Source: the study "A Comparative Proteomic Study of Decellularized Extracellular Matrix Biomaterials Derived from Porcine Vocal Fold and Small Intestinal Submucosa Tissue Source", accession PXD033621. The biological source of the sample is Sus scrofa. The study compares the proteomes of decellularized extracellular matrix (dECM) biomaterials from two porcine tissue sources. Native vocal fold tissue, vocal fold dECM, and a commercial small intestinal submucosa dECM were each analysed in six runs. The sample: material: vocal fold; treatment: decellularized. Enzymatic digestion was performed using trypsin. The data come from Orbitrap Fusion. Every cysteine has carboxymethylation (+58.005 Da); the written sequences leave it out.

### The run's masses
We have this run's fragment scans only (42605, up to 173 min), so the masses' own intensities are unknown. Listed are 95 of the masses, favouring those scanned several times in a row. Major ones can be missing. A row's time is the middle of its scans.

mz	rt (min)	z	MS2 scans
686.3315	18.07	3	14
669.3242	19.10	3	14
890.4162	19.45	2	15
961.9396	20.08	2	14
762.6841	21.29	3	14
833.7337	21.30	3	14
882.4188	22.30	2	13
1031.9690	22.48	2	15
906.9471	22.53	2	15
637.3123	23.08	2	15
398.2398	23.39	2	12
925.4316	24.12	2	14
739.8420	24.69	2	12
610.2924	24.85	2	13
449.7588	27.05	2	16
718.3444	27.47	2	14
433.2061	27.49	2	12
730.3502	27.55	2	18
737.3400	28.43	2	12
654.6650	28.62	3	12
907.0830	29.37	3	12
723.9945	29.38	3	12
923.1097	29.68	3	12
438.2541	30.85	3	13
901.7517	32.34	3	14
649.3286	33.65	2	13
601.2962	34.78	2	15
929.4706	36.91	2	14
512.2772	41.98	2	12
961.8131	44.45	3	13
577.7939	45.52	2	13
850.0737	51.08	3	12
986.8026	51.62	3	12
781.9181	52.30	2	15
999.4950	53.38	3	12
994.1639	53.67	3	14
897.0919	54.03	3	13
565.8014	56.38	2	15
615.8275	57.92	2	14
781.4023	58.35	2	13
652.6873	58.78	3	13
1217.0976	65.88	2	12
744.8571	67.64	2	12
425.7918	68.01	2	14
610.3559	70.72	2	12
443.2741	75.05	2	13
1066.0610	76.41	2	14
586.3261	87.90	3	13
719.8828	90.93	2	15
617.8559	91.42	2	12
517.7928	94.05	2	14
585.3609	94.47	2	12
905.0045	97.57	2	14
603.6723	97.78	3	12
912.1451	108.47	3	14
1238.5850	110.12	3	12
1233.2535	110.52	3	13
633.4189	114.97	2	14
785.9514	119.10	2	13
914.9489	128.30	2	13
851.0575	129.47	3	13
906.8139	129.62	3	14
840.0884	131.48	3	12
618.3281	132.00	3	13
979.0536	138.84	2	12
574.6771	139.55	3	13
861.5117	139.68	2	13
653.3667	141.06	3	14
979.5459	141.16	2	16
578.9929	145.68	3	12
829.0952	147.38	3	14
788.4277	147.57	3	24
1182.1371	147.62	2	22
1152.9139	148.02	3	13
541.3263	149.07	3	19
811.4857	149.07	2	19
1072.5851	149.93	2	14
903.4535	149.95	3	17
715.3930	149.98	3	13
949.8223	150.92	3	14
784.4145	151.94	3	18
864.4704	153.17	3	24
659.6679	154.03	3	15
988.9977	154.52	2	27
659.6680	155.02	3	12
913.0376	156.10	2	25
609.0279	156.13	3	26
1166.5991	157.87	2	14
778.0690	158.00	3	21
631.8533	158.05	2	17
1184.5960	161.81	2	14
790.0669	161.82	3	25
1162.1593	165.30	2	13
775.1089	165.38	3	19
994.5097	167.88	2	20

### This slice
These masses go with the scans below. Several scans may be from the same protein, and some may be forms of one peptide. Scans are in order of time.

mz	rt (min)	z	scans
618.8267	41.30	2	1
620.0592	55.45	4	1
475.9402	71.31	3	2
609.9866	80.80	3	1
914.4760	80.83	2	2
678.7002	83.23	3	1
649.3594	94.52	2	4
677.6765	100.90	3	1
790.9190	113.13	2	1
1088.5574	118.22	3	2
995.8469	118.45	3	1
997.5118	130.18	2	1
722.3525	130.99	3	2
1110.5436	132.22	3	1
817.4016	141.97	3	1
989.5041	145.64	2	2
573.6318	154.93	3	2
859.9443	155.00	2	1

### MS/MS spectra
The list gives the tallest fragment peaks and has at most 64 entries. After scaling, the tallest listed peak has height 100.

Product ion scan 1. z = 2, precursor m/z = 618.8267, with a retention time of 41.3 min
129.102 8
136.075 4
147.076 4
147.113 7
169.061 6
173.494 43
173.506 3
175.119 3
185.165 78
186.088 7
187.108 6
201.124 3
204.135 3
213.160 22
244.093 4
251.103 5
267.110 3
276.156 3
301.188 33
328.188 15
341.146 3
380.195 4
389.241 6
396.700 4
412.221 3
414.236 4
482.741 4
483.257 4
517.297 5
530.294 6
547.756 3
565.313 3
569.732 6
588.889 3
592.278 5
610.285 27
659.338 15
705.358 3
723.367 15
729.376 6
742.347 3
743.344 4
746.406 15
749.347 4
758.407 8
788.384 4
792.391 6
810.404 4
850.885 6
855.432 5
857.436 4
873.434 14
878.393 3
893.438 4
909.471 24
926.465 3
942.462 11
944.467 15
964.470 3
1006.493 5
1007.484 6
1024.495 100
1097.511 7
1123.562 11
Peak assignments:
| m/z | ion |
|---|---|
| 147.113 | y1+ +K |
| 276.156 | y2+ +E |
| 389.241 | y3+ +L |
| 517.297 | y4+ +Q |
| 746.406 | y6+ +QT |
| 909.471 | y7+ +Y |
| 1024.495 | y8+ +D |
| 1123.562 | y9+ +V |
| 213.160 | b2+ +LV |
| 328.188 | b3+ +D |
| 129.102 | y1-H2O+ |
| 729.376 | y6-NH3+ |
| 1006.493 | y8-H2O+ |
| 944.467 | b8-NH3+ |
| 185.165 | a2+ |
| 136.075 | immonium Y |
Possible sequences:
* LVDYQTQLEK (99%)
Protein: Utrophin (A0A4X1VQ13)

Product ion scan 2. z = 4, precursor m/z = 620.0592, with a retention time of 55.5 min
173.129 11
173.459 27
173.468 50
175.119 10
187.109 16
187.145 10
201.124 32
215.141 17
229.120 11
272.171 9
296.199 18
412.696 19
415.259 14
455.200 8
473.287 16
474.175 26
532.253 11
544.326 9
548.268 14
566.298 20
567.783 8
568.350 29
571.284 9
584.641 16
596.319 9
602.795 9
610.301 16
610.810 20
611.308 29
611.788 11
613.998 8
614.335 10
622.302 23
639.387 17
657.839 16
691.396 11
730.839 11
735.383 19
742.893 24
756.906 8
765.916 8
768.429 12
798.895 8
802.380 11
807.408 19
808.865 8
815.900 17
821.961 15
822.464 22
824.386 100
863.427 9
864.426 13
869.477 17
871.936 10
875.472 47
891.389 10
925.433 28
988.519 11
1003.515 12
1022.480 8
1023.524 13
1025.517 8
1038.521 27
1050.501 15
Peak assignments:
| m/z | ion |
|---|---|
| 175.119 | y1+ +R |
| 473.287 | y4+ +ALN |
| 544.326 | y5+ +A |
| 691.396 | y6+ +F |
| 875.472 | y8+ +PS |
| 657.839 | y12++ |
| 742.893 | y14++ +GI |
| 807.408 | y15++ +E |
| 871.936 | y16++ +E |
| 622.302 | b5+ |
| 735.383 | b6+ +L |
| 864.426 | b7+ +E |
| 1050.501 | b9+ +EG |
| 1038.521 | b19++ |
| 798.895 | y15-NH3++ |
| 863.427 | y16-NH3++ |
Possible sequences:
* VHQQELEEGISSHQPSFAALNR (99%)
Protein: Utrophin (A0A4X1VQ13)

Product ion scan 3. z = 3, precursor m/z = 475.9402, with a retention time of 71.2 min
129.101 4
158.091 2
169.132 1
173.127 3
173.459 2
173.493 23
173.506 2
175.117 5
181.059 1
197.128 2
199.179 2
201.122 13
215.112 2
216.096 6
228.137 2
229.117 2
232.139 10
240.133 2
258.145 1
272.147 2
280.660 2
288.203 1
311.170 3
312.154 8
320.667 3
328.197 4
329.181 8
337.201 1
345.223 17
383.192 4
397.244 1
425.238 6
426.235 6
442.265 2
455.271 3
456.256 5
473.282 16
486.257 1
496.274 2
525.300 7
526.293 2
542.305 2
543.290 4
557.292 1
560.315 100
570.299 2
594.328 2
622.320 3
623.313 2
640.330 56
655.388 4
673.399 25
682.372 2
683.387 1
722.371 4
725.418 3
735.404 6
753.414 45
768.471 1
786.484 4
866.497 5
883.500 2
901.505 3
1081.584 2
Peak assignments:
| m/z | ion |
|---|---|
| 175.117 | y1+ +R |
| 232.139 | y2+ +G |
| 345.223 | y3+ +I |
| 473.282 | y4+ +Q |
| 560.315 | y5+ +S |
| 280.660 | y5++ |
| 673.399 | y6+ +L |
| 337.201 | y6++ |
| 786.484 | y7+ +L |
| 901.505 | y8+ +D |
| 258.145 | b2+ +KE |
| 329.181 | b3+ +A |
| 426.235 | b4+ +P |
| 525.300 | b5+ +V |
| 640.330 | b6+ +D |
| 320.667 | b6++ |
| 753.414 | b7+ +L |
| 866.497 | b8+ +L |
| 1081.584 | b10+ +SQ |
| 158.091 | y1-NH3+ |
| 215.112 | y2-NH3+ |
| 328.197 | y3-NH3+ |
| 455.271 | y4-H2O+ |
| 456.256 | y4-NH3+ |
| 542.305 | y5-H2O+ |
| 543.290 | y5-NH3+ |
| 272.147 | y5-NH3++ |
| 655.388 | y6-H2O+ |
| 768.471 | y7-H2O+ |
| 883.500 | y8-H2O+ |
| 240.133 | b2-H2O+ |
| 311.170 | b3-H2O+ |
| 312.154 | b3-NH3+ |
| 622.320 | b6-H2O+ |
| 735.404 | b7-H2O+ |
| 425.238 | b8-NH3++ |
| 725.418 | a7+ |
| 169.132 | internal PV-CO |
| 173.127 | internal LS-CO |
| 197.128 | internal PV |
| 201.122 | internal LS |
| 216.096 | internal SQ |
| 229.117 | internal DL |
| 383.192 | internal APVD |
| 442.265 | internal LLSQ |
Possible sequences:
* KEAPVDLLSQIGR (99%)
Protein: Transmembrane protein 109 (TMEM109, A0A8D1B3A9)

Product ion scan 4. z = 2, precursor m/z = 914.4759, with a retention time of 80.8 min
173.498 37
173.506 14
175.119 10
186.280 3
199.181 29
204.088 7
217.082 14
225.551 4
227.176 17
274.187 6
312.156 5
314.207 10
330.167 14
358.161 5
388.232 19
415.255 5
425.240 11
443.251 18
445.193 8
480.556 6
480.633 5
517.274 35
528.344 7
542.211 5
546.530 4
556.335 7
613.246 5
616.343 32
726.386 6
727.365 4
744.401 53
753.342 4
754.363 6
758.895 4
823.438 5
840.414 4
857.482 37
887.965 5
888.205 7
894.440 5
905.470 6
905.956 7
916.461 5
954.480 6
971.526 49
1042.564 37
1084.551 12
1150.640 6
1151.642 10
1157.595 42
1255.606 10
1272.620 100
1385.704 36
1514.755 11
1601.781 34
Peak assignments:
| m/z | ion |
|---|---|
| 175.119 | y1+ +R |
| 274.187 | y2+ +V |
| 388.232 | y3+ +N |
| 517.274 | y4+ +E |
| 616.343 | y5+ +V |
| 744.401 | y6+ +Q |
| 857.482 | y7+ +L |
| 971.526 | y8+ +N |
| 1042.564 | y9+ +A |
| 1157.595 | y10+ +D |
| 1272.620 | y11+ +D |
| 1385.704 | y12+ +L |
| 1514.755 | y13+ +E |
| 1601.781 | y14+ +S |
| 227.176 | b2+ +LL |
| 314.207 | b3+ +S |
| 443.251 | b4+ +E |
| 556.335 | b5+ +L |
| 1084.551 | b10+ |
| 726.386 | y6-H2O+ |
| 425.240 | b4-H2O+ |
| 199.181 | a2+ |
| 415.255 | a4+ |
| 905.470 | precursor-H2O++ |
| 905.956 | precursor-NH3++ |
| 217.082 | internal SE |
| 312.156 | internal LSE-H2O |
| 330.167 | internal LSE |
| 358.161 | internal ELD |
| 445.193 | internal SELD |
Possible sequences:
* LLSELDDANLQVENVR (99%)
Protein: Utrophin (A0A4X1VQ13)

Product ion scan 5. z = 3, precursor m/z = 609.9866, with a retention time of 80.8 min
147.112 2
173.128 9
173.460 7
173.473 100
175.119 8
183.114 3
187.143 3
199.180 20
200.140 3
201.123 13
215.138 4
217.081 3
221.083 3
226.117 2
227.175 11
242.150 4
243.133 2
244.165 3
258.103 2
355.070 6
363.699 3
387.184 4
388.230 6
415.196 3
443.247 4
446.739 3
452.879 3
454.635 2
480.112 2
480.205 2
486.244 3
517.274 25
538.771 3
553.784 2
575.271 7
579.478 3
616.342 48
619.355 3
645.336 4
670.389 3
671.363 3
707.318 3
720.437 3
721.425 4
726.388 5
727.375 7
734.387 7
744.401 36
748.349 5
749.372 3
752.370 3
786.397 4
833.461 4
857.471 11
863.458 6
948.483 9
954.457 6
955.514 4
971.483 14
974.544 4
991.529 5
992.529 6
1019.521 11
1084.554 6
The same neutral mass as scan 4, in a different charge state and at about the same time. Shared peaks include that scan's b2+, b4+, b10+, y1+, y3+, y4+, y5+ and y6+.
Peak assignments:
| m/z | ion |
|---|---|
| 175.119 | y1+ +R |
| 388.230 | y3+ +NV |
| 517.274 | y4+ +E |
| 616.342 | y5+ +V |
| 744.401 | y6+ +Q |
| 227.175 | b2+ +LL |
| 443.247 | b4+ +SE |
| 671.363 | b6+ +LD |
| 786.397 | b7+ +D |
| 1084.554 | b10+ +ANL |
| 726.388 | y6-H2O+ |
| 727.375 | y6-NH3+ |
| 363.699 | y6-H2O++ |
| 749.372 | y13-NH3++ |
| 199.180 | a2+ |
| 215.138 | internal EL-CO |
| 217.081 | internal SE |
| 242.150 | internal LQ |
| 243.133 | internal EL |
Possible sequences:
* LLSELDDANLQVENVR (99%)
Protein: Utrophin (A0A4X1VQ13)
Looks chimeric with: SLADVDM(+15.99)ILAR, 2+, precursor 610.32. Ions: b2+ 201.123, y6+ 734.387, y7+ 833.461, y8+ 948.483, y9+ 1019.521

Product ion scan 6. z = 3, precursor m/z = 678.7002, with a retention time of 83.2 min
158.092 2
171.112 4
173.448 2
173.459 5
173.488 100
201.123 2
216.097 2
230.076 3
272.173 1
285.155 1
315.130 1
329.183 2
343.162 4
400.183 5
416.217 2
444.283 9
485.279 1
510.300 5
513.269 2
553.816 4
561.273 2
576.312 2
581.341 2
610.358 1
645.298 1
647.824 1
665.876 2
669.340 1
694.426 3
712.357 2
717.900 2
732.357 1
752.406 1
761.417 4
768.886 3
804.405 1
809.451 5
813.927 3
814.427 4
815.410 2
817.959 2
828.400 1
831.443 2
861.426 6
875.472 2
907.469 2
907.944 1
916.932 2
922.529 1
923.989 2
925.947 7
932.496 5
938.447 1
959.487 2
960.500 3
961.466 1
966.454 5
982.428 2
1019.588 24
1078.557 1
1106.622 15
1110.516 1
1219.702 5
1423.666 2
Peak assignments:
| m/z | ion |
|---|---|
| 444.283 | y4+ |
| 581.341 | y5+ +H |
| 694.426 | y6+ +L |
| 809.451 | y7+ +D |
| 922.529 | y8+ +L |
| 1019.588 | y9+ +P |
| 510.300 | y9++ |
| 1106.622 | y10+ +S |
| 553.816 | y10++ |
| 1219.702 | y11+ +L |
| 610.358 | y11++ |
| 717.900 | y13++ +SQ |
| 761.417 | y14++ +S |
| 817.959 | y15++ +L |
| 875.472 | y16++ +D |
| 932.496 | y17++ +N |
| 171.112 | b2+ +AV |
| 285.155 | b3+ +N |
| 400.183 | b4+ +D |
| 513.269 | b5+ +L |
| 665.876 | y12-NH3++ |
| 752.406 | y14-H2O++ |
| 923.989 | y17-NH3++ |
| 329.183 | internal SQL |
| 343.162 | internal NDL |
| 416.217 | internal LSSQ |
| 576.312 | internal PLDLH |
Possible sequences:
* AVNDLSSQLSPLDLHPSLK (99%)
Protein: Utrophin (A0A4X1VQ13)

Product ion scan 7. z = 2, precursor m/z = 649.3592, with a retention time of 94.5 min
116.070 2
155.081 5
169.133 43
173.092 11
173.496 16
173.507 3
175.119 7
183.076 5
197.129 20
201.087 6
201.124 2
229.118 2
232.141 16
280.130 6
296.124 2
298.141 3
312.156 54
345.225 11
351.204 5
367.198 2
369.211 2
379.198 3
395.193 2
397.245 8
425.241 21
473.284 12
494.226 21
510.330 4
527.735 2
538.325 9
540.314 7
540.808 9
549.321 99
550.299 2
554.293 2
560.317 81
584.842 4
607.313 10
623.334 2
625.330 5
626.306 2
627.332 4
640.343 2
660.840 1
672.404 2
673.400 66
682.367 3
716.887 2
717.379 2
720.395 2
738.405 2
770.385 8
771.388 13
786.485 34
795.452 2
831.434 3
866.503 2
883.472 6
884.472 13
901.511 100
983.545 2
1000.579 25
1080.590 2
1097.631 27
Relative to scan 3, this peptide measures about 128.09 Da lighter. Recurring here: scan 3's y1+, y2+, y3+, y4+, y5+, y6+, y7+ and y8+. Shifted by that mass: scan 3's b3+ to 201.087 (b2+ here), b4+ to 298.141 (b3+ here), b8+ to 738.405 (b7+ here).
Peak assignments:
| m/z | ion |
|---|---|
| 175.119 | y1+ +R |
| 232.141 | y2+ +G |
| 345.225 | y3+ +I |
| 473.284 | y4+ +Q |
| 560.317 | y5+ +S |
| 673.400 | y6+ +L |
| 786.485 | y7+ +L |
| 901.511 | y8+ +D |
| 1000.579 | y9+ +V |
| 1097.631 | y10+ +P |
| 549.321 | y10++ |
| 584.842 | y11++ +A |
| 201.087 | b2+ +EA |
| 298.141 | b3+ +P |
| 738.405 | b7+ |
| 983.545 | y9-NH3+ |
| 540.314 | y10-H2O++ |
| 540.808 | y10-NH3++ |
| 183.076 | b2-H2O+ |
| 280.130 | b3-H2O+ |
| 379.198 | b4-H2O+ |
| 494.226 | b5-H2O+ |
| 607.313 | b6-H2O+ |
| 720.395 | b7-H2O+ |
| 173.092 | a2+ |
| 169.133 | internal PV-CO |
| 197.129 | internal PV |
| 201.124 | internal LS |
| 229.118 | internal DL |
| 312.156 | internal PVD |
| 425.241 | internal PVDL |
| 538.325 | internal PVDLL |
Possible sequences:
* EAPVDLLSQIGR (99%)
Protein: Transmembrane protein 109 (TMEM109, A0A8D1B3A9)

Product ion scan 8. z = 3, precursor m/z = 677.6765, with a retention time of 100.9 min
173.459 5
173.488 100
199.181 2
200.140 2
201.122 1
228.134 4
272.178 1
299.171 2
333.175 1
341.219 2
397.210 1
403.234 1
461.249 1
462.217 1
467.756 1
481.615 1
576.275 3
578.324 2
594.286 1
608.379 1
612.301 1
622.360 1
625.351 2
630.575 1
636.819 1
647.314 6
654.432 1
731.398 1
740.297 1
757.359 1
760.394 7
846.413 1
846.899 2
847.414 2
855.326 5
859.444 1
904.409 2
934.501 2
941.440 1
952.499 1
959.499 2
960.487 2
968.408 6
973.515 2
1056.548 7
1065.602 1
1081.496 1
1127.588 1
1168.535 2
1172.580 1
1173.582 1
Peak assignments:
| m/z | ion |
|---|---|
| 461.249 | y4+ |
| 576.275 | y5+ +D |
| 647.314 | y6+ +A |
| 760.394 | y7+ +L |
| 973.515 | y9+ +NV |
| 757.359 | b6+ |
| 1172.580 | b10+ |
| 578.324 | y11-H2O++ |
| 941.440 | b8-H2O+ |
| 272.178 | a2+ |
| 1173.582 | b10+ iso1 |
Possible sequences:
* WLQEAETTVNVLADASQR (90%)
Protein: Utrophin (A0A4X1VQ13)

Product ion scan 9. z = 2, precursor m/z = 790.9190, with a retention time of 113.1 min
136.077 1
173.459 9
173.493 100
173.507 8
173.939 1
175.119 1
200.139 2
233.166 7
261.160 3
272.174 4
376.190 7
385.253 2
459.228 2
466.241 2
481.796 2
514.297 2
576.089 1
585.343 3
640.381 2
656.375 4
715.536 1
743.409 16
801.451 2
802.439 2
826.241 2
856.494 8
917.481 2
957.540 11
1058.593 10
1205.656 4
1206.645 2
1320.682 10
Peak assignments:
| m/z | ion |
|---|---|
| 175.119 | y1+ +R |
| 272.174 | y2+ +P |
| 385.253 | y3+ +L |
| 514.297 | y4+ +E |
| 585.343 | y5+ +A |
| 656.375 | y6+ +A |
| 743.409 | y7+ +S |
| 856.494 | y8+ +L |
| 957.540 | y9+ +T |
| 1058.593 | y10+ +T |
| 1205.656 | y11+ +F |
| 1320.682 | y12+ +D |
| 261.160 | b2+ +FL |
| 376.190 | b3+ +D |
| 233.166 | a2+ |
Possible sequences:
* FLDFTTLSAAELPR (99%)
Protein: Raftlin, lipid raft linker 1 (RFTN1, A0A8D1Y2K5)

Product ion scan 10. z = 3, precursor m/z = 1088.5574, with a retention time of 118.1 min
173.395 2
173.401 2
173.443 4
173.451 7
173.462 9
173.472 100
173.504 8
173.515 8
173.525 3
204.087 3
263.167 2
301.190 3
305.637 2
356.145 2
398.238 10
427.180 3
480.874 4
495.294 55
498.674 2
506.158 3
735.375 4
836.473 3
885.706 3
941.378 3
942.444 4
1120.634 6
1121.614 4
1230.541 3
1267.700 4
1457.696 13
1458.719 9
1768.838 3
Peak assignments:
| m/z | ion |
|---|---|
| 301.190 | y3+ +PGK |
| 398.238 | y4+ +P |
| 495.294 | y5+ +P |
| 1120.634 | y11+ |
| 1267.700 | y12+ +F |
| 735.375 | b6+ |
| 1457.696 | b14+ |
| 942.444 | b18++ |
| 356.145 | internal PEE |
| 427.180 | internal PEEA |
Possible sequences:
* SLQYSRPEGPDGGLPEEALFGNLDLLPPPGK (90%)
Protein: Cell cycle and apoptosis regulator 2 (CCAR2, A0A8D0J4Q4)

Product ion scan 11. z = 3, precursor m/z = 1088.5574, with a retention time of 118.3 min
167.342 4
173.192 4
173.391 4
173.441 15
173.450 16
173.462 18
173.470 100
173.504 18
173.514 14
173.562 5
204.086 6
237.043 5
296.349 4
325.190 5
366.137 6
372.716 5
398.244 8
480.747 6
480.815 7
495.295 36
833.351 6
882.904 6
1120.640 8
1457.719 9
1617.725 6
The same precursor as scan 10 and at about the same time. Recurring here: that scan's b14+, y4+, y5+ and y11+.
Peak assignments:
| m/z | ion |
|---|---|
| 398.244 | y4+ |
| 495.295 | y5+ +P |
| 1120.640 | y11+ |
| 1457.719 | b14+ |
Possible sequences:
* SLQYSRPEGPDGGLPEEALFGNLDLLPPPGK (60%)
Protein: Cell cycle and apoptosis regulator 2 (CCAR2, A0A8D0J4Q4), if the peptide is right

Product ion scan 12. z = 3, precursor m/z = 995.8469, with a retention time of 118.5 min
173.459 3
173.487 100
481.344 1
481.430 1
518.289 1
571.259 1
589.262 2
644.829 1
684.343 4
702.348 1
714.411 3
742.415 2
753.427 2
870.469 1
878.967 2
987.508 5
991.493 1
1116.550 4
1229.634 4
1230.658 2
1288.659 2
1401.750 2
Peak assignments:
| m/z | ion |
|---|---|
| 518.289 | y4+ |
| 714.411 | y6+ +PV |
| 987.508 | y9+ +GSE |
| 1116.550 | y10+ +E |
| 1229.634 | y11+ +I |
| 742.415 | b7+ |
| 1288.659 | b13+ |
| 644.829 | b13++ |
| 1401.750 | b14+ +L |
| 878.967 | b17++ +QNL |
Possible sequences:
* KADLNSITESSAALQNLIEGSEPVLEEK (90%)
Protein: Utrophin (A0A4X1VQ13)

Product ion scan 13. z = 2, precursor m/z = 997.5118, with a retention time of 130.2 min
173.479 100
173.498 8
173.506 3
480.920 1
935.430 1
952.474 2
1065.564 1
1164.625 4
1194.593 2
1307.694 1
Peak assignments:
| m/z | ion |
|---|---|
| 952.474 | y8+ |
| 1065.564 | y9+ +L |
| 1194.593 | y10+ +E |
| 1307.694 | y11+ +L |
| 935.430 | y8-NH3+ |
Possible sequences:
* ALCLDLLELNTTNEVFK (90%)
Protein: Utrophin (A0A4X1VQ13)

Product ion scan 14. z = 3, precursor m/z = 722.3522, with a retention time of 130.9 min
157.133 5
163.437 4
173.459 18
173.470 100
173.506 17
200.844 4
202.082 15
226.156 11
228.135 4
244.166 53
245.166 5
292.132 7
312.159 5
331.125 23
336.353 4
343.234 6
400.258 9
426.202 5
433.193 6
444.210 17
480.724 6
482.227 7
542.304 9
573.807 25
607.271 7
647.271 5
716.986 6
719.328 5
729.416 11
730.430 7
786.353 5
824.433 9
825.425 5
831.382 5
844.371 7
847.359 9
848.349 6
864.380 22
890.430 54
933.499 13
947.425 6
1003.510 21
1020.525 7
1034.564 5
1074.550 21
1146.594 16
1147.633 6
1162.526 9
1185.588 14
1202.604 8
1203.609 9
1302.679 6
Peak assignments:
| m/z | ion |
|---|---|
| 244.166 | y2+ +PK |
| 343.234 | y3+ +V |
| 400.258 | y4+ +G |
| 729.416 | y7+ +DTL |
| 890.430 | y8+ +C |
| 1003.510 | y9+ +I |
| 1074.550 | y10+ +A |
| 1202.604 | y11+ +Q |
| 202.082 | b2+ +NS |
| 331.125 | b3+ +E |
| 444.210 | b4+ +I |
| 607.271 | b5+ +Y |
| 864.380 | b7+ +QE |
| 1162.526 | b10+ +VQA |
| 226.156 | y2-H2O+ |
| 1185.588 | y11-NH3+ |
| 426.202 | b4-H2O+ |
| 847.359 | b7-NH3+ |
| 228.135 | internal VQ |
| 292.132 | internal YQ |
| 1203.609 | y11+ iso1 |
Possible sequences:
* NSEIYQEVQAICDTLGVPK (99%)
Protein: Family with sequence similarity 98 member B (A0A4X1UNC7)

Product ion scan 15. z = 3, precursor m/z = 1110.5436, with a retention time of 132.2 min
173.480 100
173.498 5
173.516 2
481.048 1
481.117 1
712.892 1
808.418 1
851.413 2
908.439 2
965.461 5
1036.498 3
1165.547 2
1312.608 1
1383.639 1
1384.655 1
Peak assignments:
| m/z | ion |
|---|---|
| 851.413 | y7+ |
| 908.439 | y8+ +G |
| 965.461 | y9+ +G |
| 1036.498 | y10+ +A |
| 1165.547 | y11+ +E |
| 1312.608 | y12+ +F |
| 1383.639 | y13+ +A |
Possible sequences:
* LLIGQEPLSYQCLVTTEAFEAGGPYSDLEK (60%)
Protein: Utrophin (A0A4X1VQ13), if the peptide is right

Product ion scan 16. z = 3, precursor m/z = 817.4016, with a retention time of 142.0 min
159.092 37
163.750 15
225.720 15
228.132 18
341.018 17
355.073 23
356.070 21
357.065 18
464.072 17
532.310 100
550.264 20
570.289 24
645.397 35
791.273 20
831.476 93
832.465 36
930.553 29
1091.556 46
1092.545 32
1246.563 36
Peak assignments:
| m/z | ion |
|---|---|
| 532.310 | y5+ |
| 645.397 | y6+ +L |
| 831.476 | y7+ +W |
| 930.553 | y8+ +V |
| 1091.556 | y9+ +C |
| 570.289 | b7+ |
| 1246.563 | b13+ |
| 159.092 | immonium W |
Possible sequences:
* AAEGGLASPEFSELCVWLGSQIK (90%)
Protein: Family with sequence similarity 98 member B (A0A4X1UNC7)

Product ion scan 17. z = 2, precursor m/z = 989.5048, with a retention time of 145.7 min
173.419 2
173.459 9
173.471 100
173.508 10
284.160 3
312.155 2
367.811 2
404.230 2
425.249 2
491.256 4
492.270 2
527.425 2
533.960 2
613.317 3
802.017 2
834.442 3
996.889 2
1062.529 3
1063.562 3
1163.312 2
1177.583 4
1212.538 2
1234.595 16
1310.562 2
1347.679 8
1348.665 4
Peak assignments:
| m/z | ion |
|---|---|
| 404.230 | y3+ +WAK |
| 491.256 | y4+ +S |
| 834.442 | y7+ +TEI |
| 1062.529 | y9+ +LD |
| 1177.583 | y10+ +D |
| 1234.595 | y11+ +G |
| 1347.679 | y12+ +L |
| 284.160 | b3-H2O+ |
| 613.317 | b6-H2O+ |
Possible sequences:
* STLESLLGDLDTEISWAK (90%)
Protein: Utrophin (A0A4X1VQ13)

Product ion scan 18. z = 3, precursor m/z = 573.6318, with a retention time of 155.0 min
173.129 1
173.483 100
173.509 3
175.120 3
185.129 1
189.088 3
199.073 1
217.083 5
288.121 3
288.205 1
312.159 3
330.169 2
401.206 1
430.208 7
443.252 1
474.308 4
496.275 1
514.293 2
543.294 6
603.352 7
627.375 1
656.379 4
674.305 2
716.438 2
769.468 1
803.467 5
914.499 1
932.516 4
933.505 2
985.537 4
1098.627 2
Peak assignments:
| m/z | ion |
|---|---|
| 175.120 | y1+ +R |
| 288.205 | y2+ +L |
| 474.308 | y4+ +SV |
| 603.352 | y5+ +E |
| 716.438 | y6+ +L |
| 803.467 | y7+ +S |
| 932.516 | y8+ +E |
| 217.083 | b2+ +TD |
| 288.121 | b3+ +A |
| 674.305 | b7+ |
| 914.499 | y8-H2O+ |
| 514.293 | y9-H2O++ |
| 1098.627 | y10-H2O+ |
| 199.073 | b2-H2O+ |
| 189.088 | a2+ |
| 312.159 | internal LES-H2O |
| 330.169 | internal LES |
| 401.206 | internal SEAL |
| 443.252 | internal LESL |
Possible sequences:
* TDAVSEALESLESVLR (99%)
Protein: Utrophin (A0A4X1VQ13)

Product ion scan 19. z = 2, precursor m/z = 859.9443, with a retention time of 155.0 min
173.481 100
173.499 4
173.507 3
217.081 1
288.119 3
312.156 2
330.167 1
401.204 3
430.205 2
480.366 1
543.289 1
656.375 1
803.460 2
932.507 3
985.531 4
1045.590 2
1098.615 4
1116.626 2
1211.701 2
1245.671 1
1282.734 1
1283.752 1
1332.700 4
The same neutral mass as scan 18, in a different charge state and at about the same time. Shared peaks include scan 18's b2+, b3+, y7+ and y8+.
Peak assignments:
| m/z | ion |
|---|---|
| 803.460 | y7+ |
| 932.507 | y8+ +E |
| 1045.590 | y9+ +L |
| 1116.626 | y10+ +A |
| 1245.671 | y11+ +E |
| 1332.700 | y12+ +S |
| 217.081 | b2+ +TD |
| 288.119 | b3+ +A |
| 1098.615 | y10-H2O+ |
Possible sequences:
* TDAVSEALESLESVLR (99%)
Protein: Utrophin (A0A4X1VQ13)

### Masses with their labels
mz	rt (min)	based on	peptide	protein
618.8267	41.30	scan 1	LVDYQTQLEK	Utrophin (A0A4X1VQ13)
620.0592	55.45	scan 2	VHQQELEEGISSHQPSFAALNR	Utrophin (A0A4X1VQ13)
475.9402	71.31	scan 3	KEAPVDLLSQIGR	TMEM109
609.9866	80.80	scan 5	LLSELDDANLQVENVR	Utrophin (A0A4X1VQ13)
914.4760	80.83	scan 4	LLSELDDANLQVENVR	Utrophin (A0A4X1VQ13)
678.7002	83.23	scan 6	AVNDLSSQLSPLDLHPSLK	Utrophin (A0A4X1VQ13)
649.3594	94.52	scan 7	EAPVDLLSQIGR	TMEM109
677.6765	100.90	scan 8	WLQEAETTVNVLADASQR	Utrophin (A0A4X1VQ13)
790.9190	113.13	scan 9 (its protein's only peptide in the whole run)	FLDFTTLSAAELPR	RFTN1 (rests on one peptide)
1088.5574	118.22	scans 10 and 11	SLQYSRPEGPDGGLPEEALFGNLDLLPPPGK	CCAR2
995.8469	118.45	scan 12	KADLNSITESSAALQNLIEGSEPVLEEK	Utrophin (A0A4X1VQ13)
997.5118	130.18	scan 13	ALCLDLLELNTTNEVFK	Utrophin (A0A4X1VQ13)
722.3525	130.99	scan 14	NSEIYQEVQAICDTLGVPK	Family with sequence similarity 98 member B (A0A4X1UNC7)
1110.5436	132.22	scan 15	LLIGQEPLSYQCLVTTEAFEAGGPYSDLEK (uncertain)	Utrophin (A0A4X1VQ13), if the peptide is right
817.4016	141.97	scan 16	AAEGGLASPEFSELCVWLGSQIK	Family with sequence similarity 98 member B (A0A4X1UNC7)
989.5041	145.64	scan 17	STLESLLGDLDTEISWAK	Utrophin (A0A4X1VQ13)
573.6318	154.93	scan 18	TDAVSEALESLESVLR	Utrophin (A0A4X1VQ13)
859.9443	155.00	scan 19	TDAVSEALESLESVLR	Utrophin (A0A4X1VQ13)

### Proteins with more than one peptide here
- Scans 1, 2, 4, 5, 6, 8, 12, 13, 17, 18 and 19: 9 peptides of Utrophin (A0A4X1VQ13). These scans cover residues 1099-1108, 1266-1281, 1571-1588, 1598-1625, 1693-1708, 2017-2038, 2459-2476, 2752-2770 and 2875-2891 of its 3451 residues. Scan 15 may belong here too.
- Scans 3 and 7: 2 peptides of Transmembrane protein 109 (TMEM109, A0A8D1B3A9). These scans cover residues 47-59 of its 300 residues.
- Scans 14 and 16: 2 peptides of Family with sequence similarity 98 member B (A0A4X1UNC7). These scans cover residues 38-60 and 143-161 of its 433 residues.